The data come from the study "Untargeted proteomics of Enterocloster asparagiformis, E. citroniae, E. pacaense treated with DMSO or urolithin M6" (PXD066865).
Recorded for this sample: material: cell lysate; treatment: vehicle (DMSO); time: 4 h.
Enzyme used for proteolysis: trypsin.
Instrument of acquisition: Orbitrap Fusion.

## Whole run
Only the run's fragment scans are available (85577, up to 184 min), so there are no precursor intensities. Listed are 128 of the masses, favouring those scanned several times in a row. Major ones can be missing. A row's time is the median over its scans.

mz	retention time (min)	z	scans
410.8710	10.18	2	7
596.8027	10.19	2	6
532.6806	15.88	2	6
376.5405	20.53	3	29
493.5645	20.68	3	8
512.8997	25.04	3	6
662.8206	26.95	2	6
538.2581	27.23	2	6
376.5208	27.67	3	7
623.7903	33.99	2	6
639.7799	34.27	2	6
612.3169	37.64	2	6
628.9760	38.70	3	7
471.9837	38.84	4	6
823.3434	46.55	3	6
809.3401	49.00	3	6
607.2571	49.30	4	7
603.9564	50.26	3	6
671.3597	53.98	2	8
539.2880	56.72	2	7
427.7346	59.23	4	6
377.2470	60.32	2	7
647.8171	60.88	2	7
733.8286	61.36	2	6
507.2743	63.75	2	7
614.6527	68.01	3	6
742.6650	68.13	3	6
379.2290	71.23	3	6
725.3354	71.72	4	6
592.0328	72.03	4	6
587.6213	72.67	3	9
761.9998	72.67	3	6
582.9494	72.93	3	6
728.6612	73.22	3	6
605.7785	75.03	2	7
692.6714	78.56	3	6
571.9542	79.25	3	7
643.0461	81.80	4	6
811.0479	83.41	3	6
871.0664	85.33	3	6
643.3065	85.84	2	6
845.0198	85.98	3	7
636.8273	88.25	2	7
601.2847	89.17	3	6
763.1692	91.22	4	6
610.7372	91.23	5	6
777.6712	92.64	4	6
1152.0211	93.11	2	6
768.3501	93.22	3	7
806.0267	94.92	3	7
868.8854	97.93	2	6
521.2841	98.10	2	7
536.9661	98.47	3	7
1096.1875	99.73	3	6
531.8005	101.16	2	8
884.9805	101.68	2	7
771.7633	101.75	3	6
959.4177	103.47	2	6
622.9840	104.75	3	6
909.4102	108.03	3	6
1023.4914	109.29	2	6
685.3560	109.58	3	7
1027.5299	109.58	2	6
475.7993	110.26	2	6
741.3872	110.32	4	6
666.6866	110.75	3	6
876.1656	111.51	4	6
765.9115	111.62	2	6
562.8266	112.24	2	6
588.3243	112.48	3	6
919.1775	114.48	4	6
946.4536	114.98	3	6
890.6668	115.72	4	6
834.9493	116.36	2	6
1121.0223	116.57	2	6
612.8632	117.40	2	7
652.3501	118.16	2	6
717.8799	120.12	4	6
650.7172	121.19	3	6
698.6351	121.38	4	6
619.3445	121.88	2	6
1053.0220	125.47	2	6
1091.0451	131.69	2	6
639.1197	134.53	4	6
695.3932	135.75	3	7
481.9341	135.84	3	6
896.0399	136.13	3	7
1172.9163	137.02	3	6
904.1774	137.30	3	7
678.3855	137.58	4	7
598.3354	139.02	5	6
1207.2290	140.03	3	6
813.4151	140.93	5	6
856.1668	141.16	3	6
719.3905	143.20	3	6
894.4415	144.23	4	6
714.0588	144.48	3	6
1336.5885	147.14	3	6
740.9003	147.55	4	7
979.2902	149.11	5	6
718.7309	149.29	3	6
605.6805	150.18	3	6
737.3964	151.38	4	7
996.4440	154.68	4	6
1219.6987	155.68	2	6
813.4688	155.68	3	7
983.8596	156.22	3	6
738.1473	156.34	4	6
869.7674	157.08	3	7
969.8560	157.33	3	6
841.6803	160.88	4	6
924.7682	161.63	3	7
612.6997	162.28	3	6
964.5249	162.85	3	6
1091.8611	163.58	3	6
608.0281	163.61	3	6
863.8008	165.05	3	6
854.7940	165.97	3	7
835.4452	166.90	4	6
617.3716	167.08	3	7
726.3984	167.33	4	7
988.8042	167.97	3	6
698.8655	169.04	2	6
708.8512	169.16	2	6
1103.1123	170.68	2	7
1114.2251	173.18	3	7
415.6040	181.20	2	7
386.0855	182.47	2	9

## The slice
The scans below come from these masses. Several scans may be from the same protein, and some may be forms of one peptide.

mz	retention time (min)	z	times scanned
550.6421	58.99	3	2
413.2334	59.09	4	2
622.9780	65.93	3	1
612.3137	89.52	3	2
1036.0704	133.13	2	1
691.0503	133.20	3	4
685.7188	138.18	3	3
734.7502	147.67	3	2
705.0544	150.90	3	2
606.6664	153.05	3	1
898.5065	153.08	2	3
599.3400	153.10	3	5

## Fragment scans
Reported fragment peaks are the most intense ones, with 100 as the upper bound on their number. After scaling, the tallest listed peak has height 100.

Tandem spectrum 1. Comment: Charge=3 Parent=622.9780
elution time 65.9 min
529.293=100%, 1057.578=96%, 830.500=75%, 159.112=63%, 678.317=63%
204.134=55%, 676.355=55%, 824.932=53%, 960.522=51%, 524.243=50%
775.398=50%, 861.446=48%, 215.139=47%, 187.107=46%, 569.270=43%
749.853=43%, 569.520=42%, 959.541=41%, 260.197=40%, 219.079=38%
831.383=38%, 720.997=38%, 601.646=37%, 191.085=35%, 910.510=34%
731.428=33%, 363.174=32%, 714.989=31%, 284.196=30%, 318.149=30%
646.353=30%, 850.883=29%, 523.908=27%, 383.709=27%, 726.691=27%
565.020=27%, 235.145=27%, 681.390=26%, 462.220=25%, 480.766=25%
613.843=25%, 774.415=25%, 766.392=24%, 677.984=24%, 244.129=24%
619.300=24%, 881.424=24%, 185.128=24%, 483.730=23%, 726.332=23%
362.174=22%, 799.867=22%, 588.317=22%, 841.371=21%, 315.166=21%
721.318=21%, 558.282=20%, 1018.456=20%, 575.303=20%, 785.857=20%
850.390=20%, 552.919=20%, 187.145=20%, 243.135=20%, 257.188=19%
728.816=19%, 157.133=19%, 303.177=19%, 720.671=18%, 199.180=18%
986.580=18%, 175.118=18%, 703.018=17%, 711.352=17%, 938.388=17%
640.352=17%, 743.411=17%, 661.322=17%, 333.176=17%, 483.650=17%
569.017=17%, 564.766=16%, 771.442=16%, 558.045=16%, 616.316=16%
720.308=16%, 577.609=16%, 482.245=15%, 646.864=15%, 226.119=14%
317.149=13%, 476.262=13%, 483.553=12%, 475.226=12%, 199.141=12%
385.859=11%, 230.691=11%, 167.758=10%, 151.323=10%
First choice: M[+15.9949]AVEETGM[+15.9949]GVVEDKVIK (90%)
What each peak is:
| m/z | ion |
|---|---|
| 260.197 | y2+ |
| 731.428 | y6+ |
| 830.500 | y7+ |
| 986.580 | y9+ |
| 646.353 | y12++ |
| 775.398 | y14++ |
| 824.932 | y15++ |
| 219.079 | b2+ |
| 318.149 | b3+ |
| 766.392 | y14-H2O++ |
| 191.085 | a2+ |
| 601.646 | prec-CH4SO+++ |

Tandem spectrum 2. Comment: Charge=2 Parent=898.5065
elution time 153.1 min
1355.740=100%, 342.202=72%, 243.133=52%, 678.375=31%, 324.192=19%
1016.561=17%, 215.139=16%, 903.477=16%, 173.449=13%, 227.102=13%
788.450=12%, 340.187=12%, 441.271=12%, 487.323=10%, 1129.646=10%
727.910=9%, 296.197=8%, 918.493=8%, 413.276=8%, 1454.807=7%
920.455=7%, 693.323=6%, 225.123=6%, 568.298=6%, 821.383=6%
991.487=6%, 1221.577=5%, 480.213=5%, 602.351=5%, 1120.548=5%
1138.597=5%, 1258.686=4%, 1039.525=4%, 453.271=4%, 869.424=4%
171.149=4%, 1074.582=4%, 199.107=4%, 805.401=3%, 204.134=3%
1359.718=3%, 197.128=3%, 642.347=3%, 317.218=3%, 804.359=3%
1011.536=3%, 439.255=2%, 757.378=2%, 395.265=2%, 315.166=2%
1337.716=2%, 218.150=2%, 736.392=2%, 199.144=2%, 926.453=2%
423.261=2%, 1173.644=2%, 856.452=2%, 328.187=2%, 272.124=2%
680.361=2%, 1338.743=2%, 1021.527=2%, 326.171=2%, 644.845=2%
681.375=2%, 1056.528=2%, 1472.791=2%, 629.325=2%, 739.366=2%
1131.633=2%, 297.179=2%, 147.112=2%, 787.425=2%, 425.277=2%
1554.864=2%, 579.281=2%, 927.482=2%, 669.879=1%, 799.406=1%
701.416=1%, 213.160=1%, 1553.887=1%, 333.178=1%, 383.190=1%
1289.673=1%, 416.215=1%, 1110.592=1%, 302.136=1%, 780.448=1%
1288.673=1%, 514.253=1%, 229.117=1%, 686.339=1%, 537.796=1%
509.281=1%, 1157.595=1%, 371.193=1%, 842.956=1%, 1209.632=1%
First choice: ELVVPEIIDSVDGLVAK (99%)
What each peak is:
| m/z | ion |
|---|---|
| 147.112 | y1+ |
| 218.150 | y2+ |
| 317.218 | y3+ |
| 487.323 | y5+ |
| 602.351 | y6+ |
| 701.416 | y7+ |
| 788.450 | y8+ |
| 903.477 | y9+ |
| 1016.561 | y10+ |
| 1129.646 | y11+ |
| 1258.686 | y12+ |
| 1355.740 | y13+ |
| 678.375 | y13++ |
| 1454.807 | y14+ |
| 727.910 | y14++ |
| 1553.887 | y15+ |
| 243.133 | b2+ |
| 342.202 | b3+ |
| 441.271 | b4+ |
| 780.448 | b7+ |
| 413.276 | y4-NH3+ |
| 225.123 | b2-H2O+ |
| 324.192 | b3-H2O+ |
| 423.261 | b4-H2O+ |
| 215.139 | a2+ |
| 171.149 | internal-VV-CO |
| 197.128 | internal-VP |
| 199.107 | internal-PE-CO |
| 199.144 | internal-VV |
| 213.160 | internal-LV |
| 227.102 | internal-PE |
| 229.117 | internal-ID |
| 272.124 | internal-VDG |
| 296.197 | internal-VVP |
| 302.136 | internal-DSV |
| 326.171 | internal-VPE |
| 340.187 | internal-PEI |
| 439.255 | internal-VPEI |
| 453.271 | internal-PEII |
| 568.298 | internal-PEIID |
Likely interfering peptide: KVGEDIYIVGVDALTEAVQNVM[+15.9949]EGK/3 at m/z 898.46, with y2+ 204.134, y3+ 333.178, y4+ 480.213, y5+ 579.281, b6+ 642.347, y6+ 693.323, y7+ 821.383, b8+ 918.493, y8+ 920.455, y9+ 991.487, b10+ 1074.582, b11+ 1173.644, y11+ 1221.577, b12+ 1288.673, b13+ 1359.718, b14+ 1472.791

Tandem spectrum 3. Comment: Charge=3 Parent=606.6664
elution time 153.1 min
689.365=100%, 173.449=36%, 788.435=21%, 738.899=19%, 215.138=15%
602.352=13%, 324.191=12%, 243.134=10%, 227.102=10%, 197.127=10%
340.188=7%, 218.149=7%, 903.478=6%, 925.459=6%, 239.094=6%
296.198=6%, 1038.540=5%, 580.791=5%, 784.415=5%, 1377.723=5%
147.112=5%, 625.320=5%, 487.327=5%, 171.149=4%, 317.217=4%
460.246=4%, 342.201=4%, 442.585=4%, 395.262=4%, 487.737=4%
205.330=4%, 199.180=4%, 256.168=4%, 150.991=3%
Relative to scan 2, the neutral mass is about 21.98 Da heavier. The peaks in common include scan 2's b2+, b3+, y1+, y2+, y3+, y5+ and y6+. Shifted by that mass, divided by the ion's charge: scan 2's y9+ to 925.459, y10+ to 1038.540, y13+ to 1377.723, y13++ to 689.365, y14++ to 738.899.
First choice: ELVVPEIIDSVDGLVAK, carrying a sodium ion in place of a proton (+21.982 Da) at an undetermined site (90%)
What each peak is:
| m/z | ion |
|---|---|
| 147.112 | y1+ |
| 218.149 | y2+ |
| 317.217 | y3+ |
| 487.327 | y5+ |
| 602.352 | y6+ |
| 925.459 | y9+ |
| 1038.540 | y10+ |
| 1377.723 | y13+ |
| 689.365 | y13++ |
| 738.899 | y14++ |
| 788.435 | y15++ |
| 243.134 | b2+ |
| 342.201 | b3+ |
| 324.191 | b3-H2O+ |
| 215.138 | a2+ |
| 197.127 | internal-VP |
| 227.102 | internal-PE |
| 296.198 | internal-VVP |
| 340.188 | internal-PEI |

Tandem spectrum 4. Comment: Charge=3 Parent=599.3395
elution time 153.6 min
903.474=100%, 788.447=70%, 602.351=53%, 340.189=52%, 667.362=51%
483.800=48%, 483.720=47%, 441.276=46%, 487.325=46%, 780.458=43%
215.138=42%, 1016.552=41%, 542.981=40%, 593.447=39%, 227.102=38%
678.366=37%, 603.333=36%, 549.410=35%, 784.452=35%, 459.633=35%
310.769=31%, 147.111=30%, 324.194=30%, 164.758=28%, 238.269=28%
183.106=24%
The same neutral mass as scan 2, in a different charge state and at about the same time. Recurring here: scan 2's b7+, y1+, y5+, y6+, y8+, y9+, y10+ and y13++.
First choice: ELVVPEIIDSVDGLVAK (99%)
What each peak is:
| m/z | ion |
|---|---|
| 147.111 | y1+ |
| 487.325 | y5+ |
| 602.351 | y6+ |
| 788.447 | y8+ |
| 903.474 | y9+ |
| 1016.552 | y10+ |
| 678.366 | y13++ |
| 441.276 | b4+ |
| 667.362 | b6+ |
| 780.458 | b7+ |
| 324.194 | b3-H2O+ |
| 215.138 | a2+ |
| 227.102 | internal-PE |

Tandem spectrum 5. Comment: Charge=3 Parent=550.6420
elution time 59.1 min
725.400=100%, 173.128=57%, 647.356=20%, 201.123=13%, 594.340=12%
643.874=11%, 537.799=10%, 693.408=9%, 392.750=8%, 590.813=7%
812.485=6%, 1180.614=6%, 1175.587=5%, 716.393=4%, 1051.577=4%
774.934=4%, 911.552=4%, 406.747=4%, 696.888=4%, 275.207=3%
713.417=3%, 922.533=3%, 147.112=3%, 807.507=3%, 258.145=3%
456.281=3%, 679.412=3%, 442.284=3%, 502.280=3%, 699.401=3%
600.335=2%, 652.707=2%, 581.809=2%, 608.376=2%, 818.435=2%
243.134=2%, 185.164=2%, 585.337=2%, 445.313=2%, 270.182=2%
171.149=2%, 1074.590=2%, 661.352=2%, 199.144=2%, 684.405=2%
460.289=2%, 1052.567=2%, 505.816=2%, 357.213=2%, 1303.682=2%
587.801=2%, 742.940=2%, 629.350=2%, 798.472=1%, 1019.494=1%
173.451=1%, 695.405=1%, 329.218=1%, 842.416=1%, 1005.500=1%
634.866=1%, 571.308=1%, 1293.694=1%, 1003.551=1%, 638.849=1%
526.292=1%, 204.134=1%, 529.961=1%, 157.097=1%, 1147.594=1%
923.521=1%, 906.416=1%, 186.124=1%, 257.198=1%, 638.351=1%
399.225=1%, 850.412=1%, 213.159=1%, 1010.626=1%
First choice: TVGVIEEDKAYGIKK (99%)
What each peak is:
| m/z | ion |
|---|---|
| 147.112 | y1+ |
| 275.207 | y2+ |
| 445.313 | y4+ |
| 608.376 | y5+ |
| 679.412 | y6+ |
| 807.507 | y7+ |
| 922.533 | y8+ |
| 1051.577 | y9+ |
| 526.292 | y9++ |
| 1180.614 | y10+ |
| 590.813 | y10++ |
| 1293.694 | y11+ |
| 647.356 | y11++ |
| 696.888 | y12++ |
| 725.400 | y13++ |
| 774.934 | y14++ |
| 201.123 | b2+ |
| 258.145 | b3+ |
| 357.213 | b4+ |
| 257.198 | y2-H2O+ |
| 581.809 | y10-H2O++ |
| 638.351 | y11-H2O++ |
| 716.393 | y13-H2O++ |
| 173.128 | a2+ |
| 329.218 | a4+ |
| 157.097 | internal-VG |
| 185.164 | internal-VI-CO |
| 213.159 | internal-VI |
| 243.134 | internal-IE |
| 270.182 | internal-GVI |
| 399.225 | internal-GVIE |
| 638.849 | y11-H2O++ M+1 |

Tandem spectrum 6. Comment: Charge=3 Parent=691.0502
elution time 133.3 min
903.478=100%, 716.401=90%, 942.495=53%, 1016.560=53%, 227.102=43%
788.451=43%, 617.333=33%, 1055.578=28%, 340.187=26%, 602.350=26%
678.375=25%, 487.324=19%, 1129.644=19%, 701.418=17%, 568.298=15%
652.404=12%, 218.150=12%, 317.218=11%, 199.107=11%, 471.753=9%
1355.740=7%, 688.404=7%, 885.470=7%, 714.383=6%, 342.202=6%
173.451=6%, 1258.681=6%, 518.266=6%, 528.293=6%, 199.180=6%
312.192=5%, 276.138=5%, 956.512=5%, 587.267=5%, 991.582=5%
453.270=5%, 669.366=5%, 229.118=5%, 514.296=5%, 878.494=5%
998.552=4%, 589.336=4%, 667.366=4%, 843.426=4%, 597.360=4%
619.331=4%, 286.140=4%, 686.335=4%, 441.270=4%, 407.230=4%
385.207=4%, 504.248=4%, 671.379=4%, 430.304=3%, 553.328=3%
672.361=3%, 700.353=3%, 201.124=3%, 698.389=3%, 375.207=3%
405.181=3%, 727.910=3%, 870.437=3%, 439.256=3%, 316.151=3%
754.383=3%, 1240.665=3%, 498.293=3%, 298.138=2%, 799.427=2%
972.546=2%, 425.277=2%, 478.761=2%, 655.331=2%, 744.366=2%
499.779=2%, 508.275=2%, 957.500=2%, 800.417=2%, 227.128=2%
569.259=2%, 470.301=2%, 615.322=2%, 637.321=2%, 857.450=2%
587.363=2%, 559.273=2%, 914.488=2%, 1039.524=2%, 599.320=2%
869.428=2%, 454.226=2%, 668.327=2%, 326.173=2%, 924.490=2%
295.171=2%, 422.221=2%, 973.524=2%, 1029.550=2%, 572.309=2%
Compared with scan 2, the neutral mass is about 275.13 Da heavier. The peaks in common include scan 2's y8+, y9+, y10+, y11+, y12+, y13+, y13++ and y14++. Moved by the same mass: scan 2's b2+ to 518.266 (b4+ here), b3+ to 617.333 (b5+ here), b4+ to 716.401 (b6+ here), b7+ to 1055.578 (b9+ here).
First choice: M[+15.9949]KELVVPEIIDSVDGLVAK (99%)
What each peak is:
| m/z | ion |
|---|---|
| 218.150 | y2+ |
| 317.218 | y3+ |
| 430.304 | y4+ |
| 487.324 | y5+ |
| 602.350 | y6+ |
| 701.418 | y7+ |
| 788.451 | y8+ |
| 903.478 | y9+ |
| 1016.560 | y10+ |
| 1129.644 | y11+ |
| 1258.681 | y12+ |
| 1355.740 | y13+ |
| 678.375 | y13++ |
| 727.910 | y14++ |
| 276.138 | b2+ |
| 405.181 | b3+ |
| 518.266 | b4+ |
| 617.333 | b5+ |
| 716.401 | b6+ |
| 407.230 | b7++ |
| 942.495 | b8+ |
| 471.753 | b8++ |
| 1055.578 | b9+ |
| 528.293 | b9++ |
| 201.124 | y2-NH3+ |
| 470.301 | y5-NH3+ |
| 885.470 | y9-H2O+ |
| 998.552 | y10-H2O+ |
| 499.779 | y10-H2O++ |
| 669.366 | y13-H2O++ |
| 599.320 | b5-H2O+ |
| 652.404 | b6-CH4SO+ |
| 698.389 | b6-H2O+ |
| 878.494 | b8-CH4SO+ |
| 924.490 | b8-H2O+ |
| 991.582 | b9-CH4SO+ |
| 589.336 | a5+ |
| 688.404 | a6+ |
| 199.107 | internal-PE-CO |
| 227.102 | internal-PE |
| 229.118 | internal-ID |
| 286.140 | internal-DGL |
| 298.138 | internal-IDS-H2O |
| 316.151 | internal-IDS |
| 326.173 | internal-VPE |
| 340.187 | internal-PEI |
| 342.202 | internal-ELV |
| 385.207 | internal-VDGL |
| 439.256 | internal-VPEI |
| 441.270 | internal-ELVV |
| 453.270 | internal-PEII |
| 568.298 | internal-PEIID |
| 655.331 | internal-PEIIDS |

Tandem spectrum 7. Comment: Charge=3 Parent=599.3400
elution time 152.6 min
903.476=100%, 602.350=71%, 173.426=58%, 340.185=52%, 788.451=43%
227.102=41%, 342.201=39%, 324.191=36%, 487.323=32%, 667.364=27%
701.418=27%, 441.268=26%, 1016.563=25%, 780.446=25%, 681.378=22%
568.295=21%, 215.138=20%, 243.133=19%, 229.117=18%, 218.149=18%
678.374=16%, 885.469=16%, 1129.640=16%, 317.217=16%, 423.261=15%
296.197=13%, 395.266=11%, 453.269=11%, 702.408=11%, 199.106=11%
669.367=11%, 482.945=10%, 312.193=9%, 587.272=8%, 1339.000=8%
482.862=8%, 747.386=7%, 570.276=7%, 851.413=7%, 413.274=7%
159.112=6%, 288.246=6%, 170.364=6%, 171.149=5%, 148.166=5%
Same neutral mass as scan 2, at another charge and at about the same time. Shared peaks include that scan's y5+, y6+, y7+, y8+, y9+, y10+, y11+ and y13++.
First choice: ELVVPEIIDSVDGLVAK (99%)
What each peak is:
| m/z | ion |
|---|---|
| 218.149 | y2+ |
| 317.217 | y3+ |
| 159.112 | y3++ |
| 487.323 | y5+ |
| 602.350 | y6+ |
| 701.418 | y7+ |
| 788.451 | y8+ |
| 903.476 | y9+ |
| 1016.563 | y10+ |
| 1129.640 | y11+ |
| 678.374 | y13++ |
| 243.133 | b2+ |
| 342.201 | b3+ |
| 441.268 | b4+ |
| 667.364 | b6+ |
| 780.446 | b7+ |
| 413.274 | y4-NH3+ |
| 885.469 | y9-H2O+ |
| 669.367 | y13-H2O++ |
| 324.191 | b3-H2O+ |
| 423.261 | b4-H2O+ |
| 215.138 | a2+ |
| 199.106 | internal-PE-CO |
| 227.102 | internal-PE |
| 229.117 | internal-ID |
| 296.197 | internal-VVP |
| 340.185 | internal-PEI |
| 453.269 | internal-PEII |
| 568.295 | internal-PEIID |

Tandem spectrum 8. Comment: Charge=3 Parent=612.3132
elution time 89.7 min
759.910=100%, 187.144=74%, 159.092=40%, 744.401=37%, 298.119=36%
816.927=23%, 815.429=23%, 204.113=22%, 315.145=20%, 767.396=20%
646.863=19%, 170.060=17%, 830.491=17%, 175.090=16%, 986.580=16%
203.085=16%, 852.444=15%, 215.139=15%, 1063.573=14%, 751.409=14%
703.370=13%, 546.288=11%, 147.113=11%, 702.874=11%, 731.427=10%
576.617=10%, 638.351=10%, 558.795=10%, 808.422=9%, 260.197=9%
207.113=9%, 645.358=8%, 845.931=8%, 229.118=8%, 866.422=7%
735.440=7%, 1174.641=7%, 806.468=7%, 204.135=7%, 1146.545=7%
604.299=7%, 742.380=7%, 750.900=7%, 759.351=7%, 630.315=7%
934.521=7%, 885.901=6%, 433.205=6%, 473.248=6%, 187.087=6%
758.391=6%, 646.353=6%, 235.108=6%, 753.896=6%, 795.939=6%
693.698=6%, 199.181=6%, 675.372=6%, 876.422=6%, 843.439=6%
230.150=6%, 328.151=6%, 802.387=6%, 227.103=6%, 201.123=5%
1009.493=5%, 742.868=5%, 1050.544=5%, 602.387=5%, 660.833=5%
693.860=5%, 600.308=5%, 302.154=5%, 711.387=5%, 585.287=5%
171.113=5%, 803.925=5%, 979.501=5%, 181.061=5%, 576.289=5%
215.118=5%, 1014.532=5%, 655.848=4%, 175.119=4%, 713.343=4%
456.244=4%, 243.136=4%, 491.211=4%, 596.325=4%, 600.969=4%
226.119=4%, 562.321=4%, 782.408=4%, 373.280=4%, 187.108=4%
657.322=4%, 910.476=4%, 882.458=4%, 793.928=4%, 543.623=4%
Relative to scan 1, the neutral mass is about 31.99 Da lighter. Shared peaks include that scan's y2+, y6+, y7+ and y9+.
First choice: MAVEETGMGVVEDKVIK (99%)
What each peak is:
| m/z | ion |
|---|---|
| 147.113 | y1+ |
| 260.197 | y2+ |
| 602.387 | y5+ |
| 731.427 | y6+ |
| 830.491 | y7+ |
| 986.580 | y9+ |
| 1174.641 | y11+ |
| 638.351 | y12++ |
| 702.874 | y13++ |
| 767.396 | y14++ |
| 816.927 | y15++ |
| 852.444 | y16++ |
| 203.085 | b2+ |
| 302.154 | b3+ |
| 693.860 | y13-H2O++ |
| 758.391 | y14-H2O++ |
| 808.422 | y15-NH3++ |
| 843.439 | y16-H2O++ |
| 175.090 | a2+ |
| 703.370 | y13++ M+1 |

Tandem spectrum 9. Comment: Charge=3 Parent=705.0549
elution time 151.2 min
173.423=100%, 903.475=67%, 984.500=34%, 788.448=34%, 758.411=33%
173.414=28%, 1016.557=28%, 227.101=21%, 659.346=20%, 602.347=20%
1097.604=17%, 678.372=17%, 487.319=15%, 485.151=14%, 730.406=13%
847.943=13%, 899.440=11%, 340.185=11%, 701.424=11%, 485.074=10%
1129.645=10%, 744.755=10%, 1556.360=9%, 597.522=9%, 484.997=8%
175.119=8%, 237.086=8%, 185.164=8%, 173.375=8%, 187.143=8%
Relative to scan 6, the neutral mass is about 42.01 Da heavier. The peaks in common include that scan's y5+, y6+, y7+, y8+, y9+, y10+, y11+ and y13++. Shifted by that mass: that scan's b5+ to 659.346, b6+ to 758.411, b8+ to 984.500, b9+ to 1097.604.
First choice: [+42.0106]-M[+15.9949]KELVVPEIIDSVDGLVAK (55%); M[+15.9949]K[+42.0106]ELVVPEIIDSVDGLVAK (10%); other (35%)
What each peak is for the leading candidate:
| m/z | ion |
|---|---|
| 487.319 | y5+ |
| 602.347 | y6+ |
| 701.424 | y7+ |
| 788.448 | y8+ |
| 903.475 | y9+ |
| 1016.557 | y10+ |
| 1129.645 | y11+ |
| 678.372 | y13++ |
| 659.346 | b5+ |
| 758.411 | b6+ |
| 984.500 | b8+ |
| 1097.604 | b9+ |
| 227.101 | internal-PE |
| 340.185 | internal-PEI |

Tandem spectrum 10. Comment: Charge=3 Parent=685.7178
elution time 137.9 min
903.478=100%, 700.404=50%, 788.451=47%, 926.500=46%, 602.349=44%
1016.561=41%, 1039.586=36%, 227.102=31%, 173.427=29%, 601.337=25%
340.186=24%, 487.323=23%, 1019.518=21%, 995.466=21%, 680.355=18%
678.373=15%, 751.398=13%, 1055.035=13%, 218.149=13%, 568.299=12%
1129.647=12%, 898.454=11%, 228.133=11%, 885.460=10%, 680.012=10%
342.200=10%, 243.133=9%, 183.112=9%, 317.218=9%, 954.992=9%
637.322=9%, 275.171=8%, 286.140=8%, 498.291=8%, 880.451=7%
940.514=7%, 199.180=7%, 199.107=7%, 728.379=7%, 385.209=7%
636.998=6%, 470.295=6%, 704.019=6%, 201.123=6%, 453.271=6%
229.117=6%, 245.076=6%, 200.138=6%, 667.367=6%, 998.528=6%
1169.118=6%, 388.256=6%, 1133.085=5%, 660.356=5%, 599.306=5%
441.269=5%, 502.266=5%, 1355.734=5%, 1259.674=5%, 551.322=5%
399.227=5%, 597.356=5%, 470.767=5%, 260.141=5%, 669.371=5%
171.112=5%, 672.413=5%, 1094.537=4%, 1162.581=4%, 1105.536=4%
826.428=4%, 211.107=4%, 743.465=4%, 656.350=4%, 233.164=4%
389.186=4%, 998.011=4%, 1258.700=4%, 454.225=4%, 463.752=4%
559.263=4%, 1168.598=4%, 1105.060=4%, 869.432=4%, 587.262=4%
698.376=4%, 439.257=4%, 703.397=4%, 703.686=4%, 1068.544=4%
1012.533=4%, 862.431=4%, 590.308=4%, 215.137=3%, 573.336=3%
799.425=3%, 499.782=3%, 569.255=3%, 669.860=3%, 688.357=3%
Against scan 6, this peptide measures about 16.00 Da lighter. Recurring here: scan 6's y6+, y8+, y9+, y10+, y11+, y12+, y13+ and y13++. Shifted by that mass: that scan's b2+ to 260.141, b3+ to 389.186, b4+ to 502.266, b5+ to 601.337, b6+ to 700.404.
First choice: MKELVVPEIIDSVDGLVAK (99%)
What each peak is:
| m/z | ion |
|---|---|
| 218.149 | y2+ |
| 317.218 | y3+ |
| 487.323 | y5+ |
| 602.349 | y6+ |
| 788.451 | y8+ |
| 903.478 | y9+ |
| 1016.561 | y10+ |
| 1129.647 | y11+ |
| 1258.700 | y12+ |
| 1355.734 | y13+ |
| 678.373 | y13++ |
| 260.141 | b2+ |
| 389.186 | b3+ |
| 502.266 | b4+ |
| 601.337 | b5+ |
| 700.404 | b6+ |
| 399.227 | b7++ |
| 926.500 | b8+ |
| 463.752 | b8++ |
| 1039.586 | b9+ |
| 200.138 | y2-H2O+ |
| 201.123 | y2-NH3+ |
| 470.295 | y5-NH3+ |
| 885.460 | y9-H2O+ |
| 499.782 | y10-H2O++ |
| 669.371 | y13-H2O++ |
| 669.860 | y13-NH3++ |
| 672.413 | a6+ |
| 171.112 | internal-GL |
| 199.107 | internal-PE-CO |
| 215.137 | internal-EL-CO |
| 227.102 | internal-PE |
| 229.117 | internal-ID |
| 243.133 | internal-EL |
| 286.140 | internal-DGL |
| 340.186 | internal-PEI |
| 342.200 | internal-ELV |
| 385.209 | internal-VDGL |
| 439.257 | internal-VPEI |
| 441.269 | internal-ELVV |
| 453.271 | internal-PEII |
| 568.299 | internal-PEIID |

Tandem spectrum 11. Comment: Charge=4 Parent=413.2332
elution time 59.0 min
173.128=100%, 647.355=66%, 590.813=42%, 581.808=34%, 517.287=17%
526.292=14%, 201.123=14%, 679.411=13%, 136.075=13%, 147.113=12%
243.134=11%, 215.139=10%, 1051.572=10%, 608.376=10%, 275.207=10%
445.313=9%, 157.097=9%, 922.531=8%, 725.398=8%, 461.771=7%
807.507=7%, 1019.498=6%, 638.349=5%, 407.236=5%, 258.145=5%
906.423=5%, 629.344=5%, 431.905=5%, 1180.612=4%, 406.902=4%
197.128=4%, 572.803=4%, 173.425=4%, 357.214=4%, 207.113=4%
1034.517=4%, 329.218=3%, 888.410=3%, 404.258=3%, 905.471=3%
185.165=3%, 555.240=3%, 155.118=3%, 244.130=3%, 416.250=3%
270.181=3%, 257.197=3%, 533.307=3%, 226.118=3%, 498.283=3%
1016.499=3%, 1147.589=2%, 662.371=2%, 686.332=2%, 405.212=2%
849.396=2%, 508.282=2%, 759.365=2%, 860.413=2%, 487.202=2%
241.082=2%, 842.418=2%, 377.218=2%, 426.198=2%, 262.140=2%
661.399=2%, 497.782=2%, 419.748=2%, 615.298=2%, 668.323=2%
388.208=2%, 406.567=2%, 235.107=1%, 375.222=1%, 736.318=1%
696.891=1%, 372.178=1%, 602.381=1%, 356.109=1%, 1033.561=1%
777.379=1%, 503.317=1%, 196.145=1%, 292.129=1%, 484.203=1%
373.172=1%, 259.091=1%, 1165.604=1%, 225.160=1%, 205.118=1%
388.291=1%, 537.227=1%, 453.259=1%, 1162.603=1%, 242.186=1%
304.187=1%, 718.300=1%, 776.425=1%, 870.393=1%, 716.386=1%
Same neutral mass as scan 5, in a different charge state and at about the same time. Shared peaks include that scan's y8+, y9+, y9++, y10+, y10++, y11++, y12++ and y13++.
First choice: TVGVIEEDKAYGIKK (99%)
What each peak is:
| m/z | ion |
|---|---|
| 147.113 | y1+ |
| 275.207 | y2+ |
| 388.291 | y3+ |
| 445.313 | y4+ |
| 608.376 | y5+ |
| 679.411 | y6+ |
| 807.507 | y7+ |
| 404.258 | y7++ |
| 922.531 | y8+ |
| 461.771 | y8++ |
| 1051.572 | y9+ |
| 526.292 | y9++ |
| 1180.612 | y10+ |
| 590.813 | y10++ |
| 647.355 | y11++ |
| 431.905 | y11+++ |
| 696.891 | y12++ |
| 725.398 | y13++ |
| 201.123 | b2+ |
| 258.145 | b3+ |
| 357.214 | b4+ |
| 257.197 | y2-H2O+ |
| 453.259 | y8-NH3++ |
| 1033.561 | y9-H2O+ |
| 517.287 | y9-H2O++ |
| 1162.603 | y10-H2O+ |
| 581.808 | y10-H2O++ |
| 638.349 | y11-H2O++ |
| 173.128 | a2+ |
| 329.218 | a4+ |
| 157.097 | internal-VG |
| 207.113 | internal-AY-CO |
| 215.139 | internal-IE-CO |
| 235.107 | internal-AY |
| 241.082 | internal-EE-H2O |
| 242.186 | internal-IK |
| 243.134 | internal-IE |
| 244.130 | internal-DK |
| 259.091 | internal-EE |
| 270.181 | internal-GVI |
| 292.129 | internal-AYG |
| 372.178 | internal-IEE |
| 373.172 | internal-EDK |
| 405.212 | internal-AYGI |
| 487.202 | internal-IEED |
| 136.075 | immonium Y |

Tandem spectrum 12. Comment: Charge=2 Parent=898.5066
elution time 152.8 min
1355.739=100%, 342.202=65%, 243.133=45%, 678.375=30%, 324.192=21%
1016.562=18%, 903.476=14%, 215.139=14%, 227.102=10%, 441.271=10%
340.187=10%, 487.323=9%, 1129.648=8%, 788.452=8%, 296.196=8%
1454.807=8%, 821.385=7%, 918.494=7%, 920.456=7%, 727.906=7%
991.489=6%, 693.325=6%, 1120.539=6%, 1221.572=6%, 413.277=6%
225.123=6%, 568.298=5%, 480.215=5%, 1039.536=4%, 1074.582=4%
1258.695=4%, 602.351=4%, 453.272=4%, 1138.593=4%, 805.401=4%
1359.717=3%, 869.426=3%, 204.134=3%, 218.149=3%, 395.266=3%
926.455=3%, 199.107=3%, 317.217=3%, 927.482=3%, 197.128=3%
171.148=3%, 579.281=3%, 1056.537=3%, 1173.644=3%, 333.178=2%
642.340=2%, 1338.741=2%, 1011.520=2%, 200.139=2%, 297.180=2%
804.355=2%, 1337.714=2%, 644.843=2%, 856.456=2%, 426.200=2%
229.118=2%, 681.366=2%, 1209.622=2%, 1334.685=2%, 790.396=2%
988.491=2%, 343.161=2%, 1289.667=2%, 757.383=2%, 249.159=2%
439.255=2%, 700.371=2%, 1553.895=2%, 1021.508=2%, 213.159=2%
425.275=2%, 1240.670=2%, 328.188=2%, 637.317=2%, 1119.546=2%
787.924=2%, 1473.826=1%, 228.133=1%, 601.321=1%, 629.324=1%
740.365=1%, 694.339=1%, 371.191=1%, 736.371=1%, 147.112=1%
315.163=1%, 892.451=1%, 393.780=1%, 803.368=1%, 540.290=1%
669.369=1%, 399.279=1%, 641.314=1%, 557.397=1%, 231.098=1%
The same precursor as scan 2 and at about the same time. The peaks in common include scan 2's y9+, y10+, y11+, y12+, y13+, y13++, y14+ and y14++.
First choice: ELVVPEIIDSVDGLVAK (99%)
What each peak is:
| m/z | ion |
|---|---|
| 147.112 | y1+ |
| 218.149 | y2+ |
| 317.217 | y3+ |
| 487.323 | y5+ |
| 602.351 | y6+ |
| 788.452 | y8+ |
| 903.476 | y9+ |
| 1016.562 | y10+ |
| 1129.648 | y11+ |
| 1258.695 | y12+ |
| 1355.739 | y13+ |
| 678.375 | y13++ |
| 1454.807 | y14+ |
| 727.906 | y14++ |
| 243.133 | b2+ |
| 342.202 | b3+ |
| 441.271 | b4+ |
| 200.139 | y2-H2O+ |
| 413.277 | y4-NH3+ |
| 1240.670 | y12-H2O+ |
| 669.369 | y13-H2O++ |
| 225.123 | b2-H2O+ |
| 324.192 | b3-H2O+ |
| 215.139 | a2+ |
| 197.128 | internal-VP |
| 199.107 | internal-PE-CO |
| 213.159 | internal-LV |
| 227.102 | internal-PE |
| 229.118 | internal-ID |
| 296.196 | internal-VVP |
| 340.187 | internal-PEI |
| 439.255 | internal-VPEI |
| 453.272 | internal-PEII |
| 568.298 | internal-PEIID |

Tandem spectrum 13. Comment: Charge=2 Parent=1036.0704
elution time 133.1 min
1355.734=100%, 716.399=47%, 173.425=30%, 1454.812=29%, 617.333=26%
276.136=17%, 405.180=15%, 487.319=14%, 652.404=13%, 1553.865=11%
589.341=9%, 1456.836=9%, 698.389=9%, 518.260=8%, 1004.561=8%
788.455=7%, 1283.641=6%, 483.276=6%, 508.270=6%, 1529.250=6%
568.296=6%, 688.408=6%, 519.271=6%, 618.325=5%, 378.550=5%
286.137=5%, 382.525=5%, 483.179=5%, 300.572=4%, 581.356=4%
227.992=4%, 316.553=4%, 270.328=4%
Same neutral mass as scan 6, at another charge and at about the same time. The peaks in common include that scan's b2+, b3+, b4+, b5+, b6+, y5+, y8+ and y13+.
First choice: M[+15.9949]KELVVPEIIDSVDGLVAK (90%)
What each peak is:
| m/z | ion |
|---|---|
| 487.319 | y5+ |
| 788.455 | y8+ |
| 1355.734 | y13+ |
| 1454.812 | y14+ |
| 1553.865 | y15+ |
| 276.136 | b2+ |
| 405.180 | b3+ |
| 518.260 | b4+ |
| 617.333 | b5+ |
| 716.399 | b6+ |
| 652.404 | b6-CH4SO+ |
| 698.389 | b6-H2O+ |
| 286.137 | internal-DGL |
| 568.296 | internal-PEIID |

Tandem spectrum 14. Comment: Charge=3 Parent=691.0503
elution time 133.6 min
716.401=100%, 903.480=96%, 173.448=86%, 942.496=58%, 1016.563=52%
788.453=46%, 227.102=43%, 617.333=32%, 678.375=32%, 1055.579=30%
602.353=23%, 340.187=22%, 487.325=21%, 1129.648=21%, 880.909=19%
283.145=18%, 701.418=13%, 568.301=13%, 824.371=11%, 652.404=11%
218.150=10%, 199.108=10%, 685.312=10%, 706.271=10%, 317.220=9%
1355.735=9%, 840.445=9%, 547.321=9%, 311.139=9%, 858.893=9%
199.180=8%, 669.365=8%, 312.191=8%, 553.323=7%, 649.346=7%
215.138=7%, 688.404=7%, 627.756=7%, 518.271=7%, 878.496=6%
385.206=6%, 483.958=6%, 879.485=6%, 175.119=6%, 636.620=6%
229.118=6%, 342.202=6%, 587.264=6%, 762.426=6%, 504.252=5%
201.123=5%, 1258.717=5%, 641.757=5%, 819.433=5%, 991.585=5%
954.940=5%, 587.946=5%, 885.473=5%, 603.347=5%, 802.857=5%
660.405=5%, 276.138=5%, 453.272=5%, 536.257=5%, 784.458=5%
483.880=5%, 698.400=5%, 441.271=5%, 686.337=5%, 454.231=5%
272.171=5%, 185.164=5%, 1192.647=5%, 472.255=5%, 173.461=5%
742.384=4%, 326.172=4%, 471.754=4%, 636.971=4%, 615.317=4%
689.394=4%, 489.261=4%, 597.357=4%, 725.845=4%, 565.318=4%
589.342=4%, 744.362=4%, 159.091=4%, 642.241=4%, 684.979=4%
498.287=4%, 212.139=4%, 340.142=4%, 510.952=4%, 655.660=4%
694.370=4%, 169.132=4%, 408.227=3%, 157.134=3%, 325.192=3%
Same precursor as scan 6 and at about the same time. The peaks in common include that scan's y6+, y7+, y8+, y9+, y10+, y11+, y13+ and y13++.
First choice: M[+15.9949]KELVVPEIIDSVDGLVAK (99%)
What each peak is:
| m/z | ion |
|---|---|
| 218.150 | y2+ |
| 317.220 | y3+ |
| 487.325 | y5+ |
| 602.353 | y6+ |
| 701.418 | y7+ |
| 788.453 | y8+ |
| 903.480 | y9+ |
| 1016.563 | y10+ |
| 1129.648 | y11+ |
| 1355.735 | y13+ |
| 678.375 | y13++ |
| 276.138 | b2+ |
| 617.333 | b5+ |
| 716.401 | b6+ |
| 942.496 | b8+ |
| 471.754 | b8++ |
| 1055.579 | b9+ |
| 201.123 | y2-NH3+ |
| 885.473 | y9-H2O+ |
| 669.365 | y13-H2O++ |
| 212.139 | b2-CH4SO+ |
| 652.404 | b6-CH4SO+ |
| 878.496 | b8-CH4SO+ |
| 991.585 | b9-CH4SO+ |
| 589.342 | a5+ |
| 688.404 | a6+ |
| 199.108 | internal-PE-CO |
| 227.102 | internal-PE |
| 229.118 | internal-ID |
| 326.172 | internal-VPE |
| 340.187 | internal-PEI |
| 342.202 | internal-ELV |
| 385.206 | internal-VDGL |
| 441.271 | internal-ELVV |
| 453.272 | internal-PEII |
| 568.301 | internal-PEIID |
| 472.255 | b8++ M+1 |

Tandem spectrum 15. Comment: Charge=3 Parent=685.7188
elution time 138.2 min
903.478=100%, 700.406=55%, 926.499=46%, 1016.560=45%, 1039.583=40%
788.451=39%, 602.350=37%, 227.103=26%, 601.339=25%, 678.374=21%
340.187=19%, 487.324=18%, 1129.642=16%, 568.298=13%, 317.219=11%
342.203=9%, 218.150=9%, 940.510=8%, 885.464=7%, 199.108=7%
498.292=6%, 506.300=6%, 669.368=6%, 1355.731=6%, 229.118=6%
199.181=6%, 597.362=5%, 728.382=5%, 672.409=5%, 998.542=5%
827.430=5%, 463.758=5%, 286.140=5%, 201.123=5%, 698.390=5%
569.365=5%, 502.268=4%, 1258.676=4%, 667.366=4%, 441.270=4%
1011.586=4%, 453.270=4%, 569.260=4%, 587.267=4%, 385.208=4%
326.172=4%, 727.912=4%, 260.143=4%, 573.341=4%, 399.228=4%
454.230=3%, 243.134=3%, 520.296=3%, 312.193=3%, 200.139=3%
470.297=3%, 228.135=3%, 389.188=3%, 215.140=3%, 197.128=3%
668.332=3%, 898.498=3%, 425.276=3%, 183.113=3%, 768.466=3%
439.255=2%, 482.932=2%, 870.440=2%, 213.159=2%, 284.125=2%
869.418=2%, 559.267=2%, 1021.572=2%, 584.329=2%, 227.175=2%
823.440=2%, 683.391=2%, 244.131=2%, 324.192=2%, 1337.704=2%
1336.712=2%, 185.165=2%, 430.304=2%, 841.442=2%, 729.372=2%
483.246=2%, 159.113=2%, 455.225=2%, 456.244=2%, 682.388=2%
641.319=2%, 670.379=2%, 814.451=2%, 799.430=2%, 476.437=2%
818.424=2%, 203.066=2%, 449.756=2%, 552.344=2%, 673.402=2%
The same precursor as scan 10 and at about the same time. Recurring here: scan 10's y6+, y8+, y9+, y10+, y11+, y12+, y13+ and y13++.
First choice: MKELVVPEIIDSVDGLVAK (99%)
What each peak is:
| m/z | ion |
|---|---|
| 218.150 | y2+ |
| 317.219 | y3+ |
| 159.113 | y3++ |
| 430.304 | y4+ |
| 487.324 | y5+ |
| 602.350 | y6+ |
| 788.451 | y8+ |
| 903.478 | y9+ |
| 1016.560 | y10+ |
| 1129.642 | y11+ |
| 1258.676 | y12+ |
| 1355.731 | y13+ |
| 678.374 | y13++ |
| 727.912 | y14++ |
| 898.498 | y17++ |
| 260.143 | b2+ |
| 389.188 | b3+ |
| 502.268 | b4+ |
| 601.339 | b5+ |
| 700.406 | b6+ |
| 399.228 | b7++ |
| 926.499 | b8+ |
| 463.758 | b8++ |
| 1039.583 | b9+ |
| 520.296 | b9++ |
| 200.139 | y2-H2O+ |
| 201.123 | y2-NH3+ |
| 470.297 | y5-NH3+ |
| 342.203 | y7-H2O++ |
| 885.464 | y9-H2O+ |
| 998.542 | y10-H2O+ |
| 682.388 | b6-H2O+ |
| 1021.572 | b9-H2O+ |
| 1336.712 | b12-H2O+ |
| 1337.704 | b12-NH3+ |
| 573.341 | a5+ |
| 672.409 | a6+ |
| 1011.586 | a9+ |
| 185.165 | internal-LV-CO |
| 197.128 | internal-VP |
| 199.108 | internal-PE-CO |
| 199.181 | internal-II-CO |
| 203.066 | internal-DS |
| 213.159 | internal-LV |
| 215.140 | internal-EL-CO |
| 227.103 | internal-PE |
| 227.175 | internal-II |
| 229.118 | internal-ID |
| 243.134 | internal-EL |
| 286.140 | internal-DGL |
| 326.172 | internal-VPE |
| 340.187 | internal-PEI |
| 385.208 | internal-VDGL |
| 439.255 | internal-VPEI |
| 441.270 | internal-ELVV |
| 453.270 | internal-PEII |
| 568.298 | internal-PEIID |

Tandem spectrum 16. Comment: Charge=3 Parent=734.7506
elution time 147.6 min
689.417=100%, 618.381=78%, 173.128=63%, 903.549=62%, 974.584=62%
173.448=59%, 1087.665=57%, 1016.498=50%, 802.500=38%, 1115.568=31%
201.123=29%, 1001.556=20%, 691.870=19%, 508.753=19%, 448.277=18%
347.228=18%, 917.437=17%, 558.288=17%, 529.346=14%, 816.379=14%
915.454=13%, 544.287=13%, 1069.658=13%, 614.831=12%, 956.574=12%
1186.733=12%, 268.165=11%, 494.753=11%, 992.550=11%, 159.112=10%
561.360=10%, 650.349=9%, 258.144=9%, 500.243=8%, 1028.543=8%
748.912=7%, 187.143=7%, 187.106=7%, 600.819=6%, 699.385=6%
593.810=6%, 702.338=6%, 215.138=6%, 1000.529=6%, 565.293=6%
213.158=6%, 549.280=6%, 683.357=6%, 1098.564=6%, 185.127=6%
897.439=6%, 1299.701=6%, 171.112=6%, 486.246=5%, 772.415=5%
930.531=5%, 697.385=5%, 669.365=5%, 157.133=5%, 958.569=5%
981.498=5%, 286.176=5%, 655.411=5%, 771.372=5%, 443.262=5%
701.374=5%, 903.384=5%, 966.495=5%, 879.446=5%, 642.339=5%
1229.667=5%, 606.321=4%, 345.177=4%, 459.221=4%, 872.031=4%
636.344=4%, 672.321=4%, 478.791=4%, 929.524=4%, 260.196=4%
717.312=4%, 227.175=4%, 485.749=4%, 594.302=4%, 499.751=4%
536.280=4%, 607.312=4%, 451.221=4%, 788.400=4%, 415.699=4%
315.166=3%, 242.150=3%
First choice: unknown

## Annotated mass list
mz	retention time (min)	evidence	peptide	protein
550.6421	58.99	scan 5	TVGVIEEDKAYGIKK	Aldehyde-alcohol dehydrogenase (C0CTK7)
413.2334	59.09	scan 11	TVGVIEEDKAYGIKK	Aldehyde-alcohol dehydrogenase (C0CTK7)
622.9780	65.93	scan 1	M[+15.9949]AVEETGM[+15.9949]GVVEDKVIK	Aldehyde-alcohol dehydrogenase (C0CTK7)
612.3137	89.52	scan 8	MAVEETGMGVVEDKVIK	Aldehyde-alcohol dehydrogenase (C0CTK7)
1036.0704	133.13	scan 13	M[+15.9949]KELVVPEIIDSVDGLVAK	Aldehyde-alcohol dehydrogenase (C0CTK7)
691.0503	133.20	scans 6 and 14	M[+15.9949]KELVVPEIIDSVDGLVAK	Aldehyde-alcohol dehydrogenase (C0CTK7)
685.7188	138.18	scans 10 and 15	MKELVVPEIIDSVDGLVAK	Aldehyde-alcohol dehydrogenase (C0CTK7)
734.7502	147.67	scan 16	unknown	-
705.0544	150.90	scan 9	[+42.0106]-M[+15.9949]KELVVPEIIDSVDGLVAK (uncertain)	Aldehyde-alcohol dehydrogenase (C0CTK7), if the peptide is right
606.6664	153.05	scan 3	ELVVPEIIDSVDGLVAK, carrying a sodium ion in place of a proton (+21.982 Da) at an undetermined site	Aldehyde-alcohol dehydrogenase (C0CTK7)
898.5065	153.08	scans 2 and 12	ELVVPEIIDSVDGLVAK	Aldehyde-alcohol dehydrogenase (C0CTK7)
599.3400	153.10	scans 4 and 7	ELVVPEIIDSVDGLVAK	Aldehyde-alcohol dehydrogenase (C0CTK7)

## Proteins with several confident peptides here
- Scans 1, 2, 3, 4, 5, 6, 7, 8, 10, 11, 12, 13, 14 and 15: 4 peptides of Aldehyde-alcohol dehydrogenase (CLOSTASPAR_00305, C0CTK7, [Clostridium] asparagiforme). These scans cover residues 9-27, 67-83 and 100-114 of its 875 residues. Scan 9 may belong here too.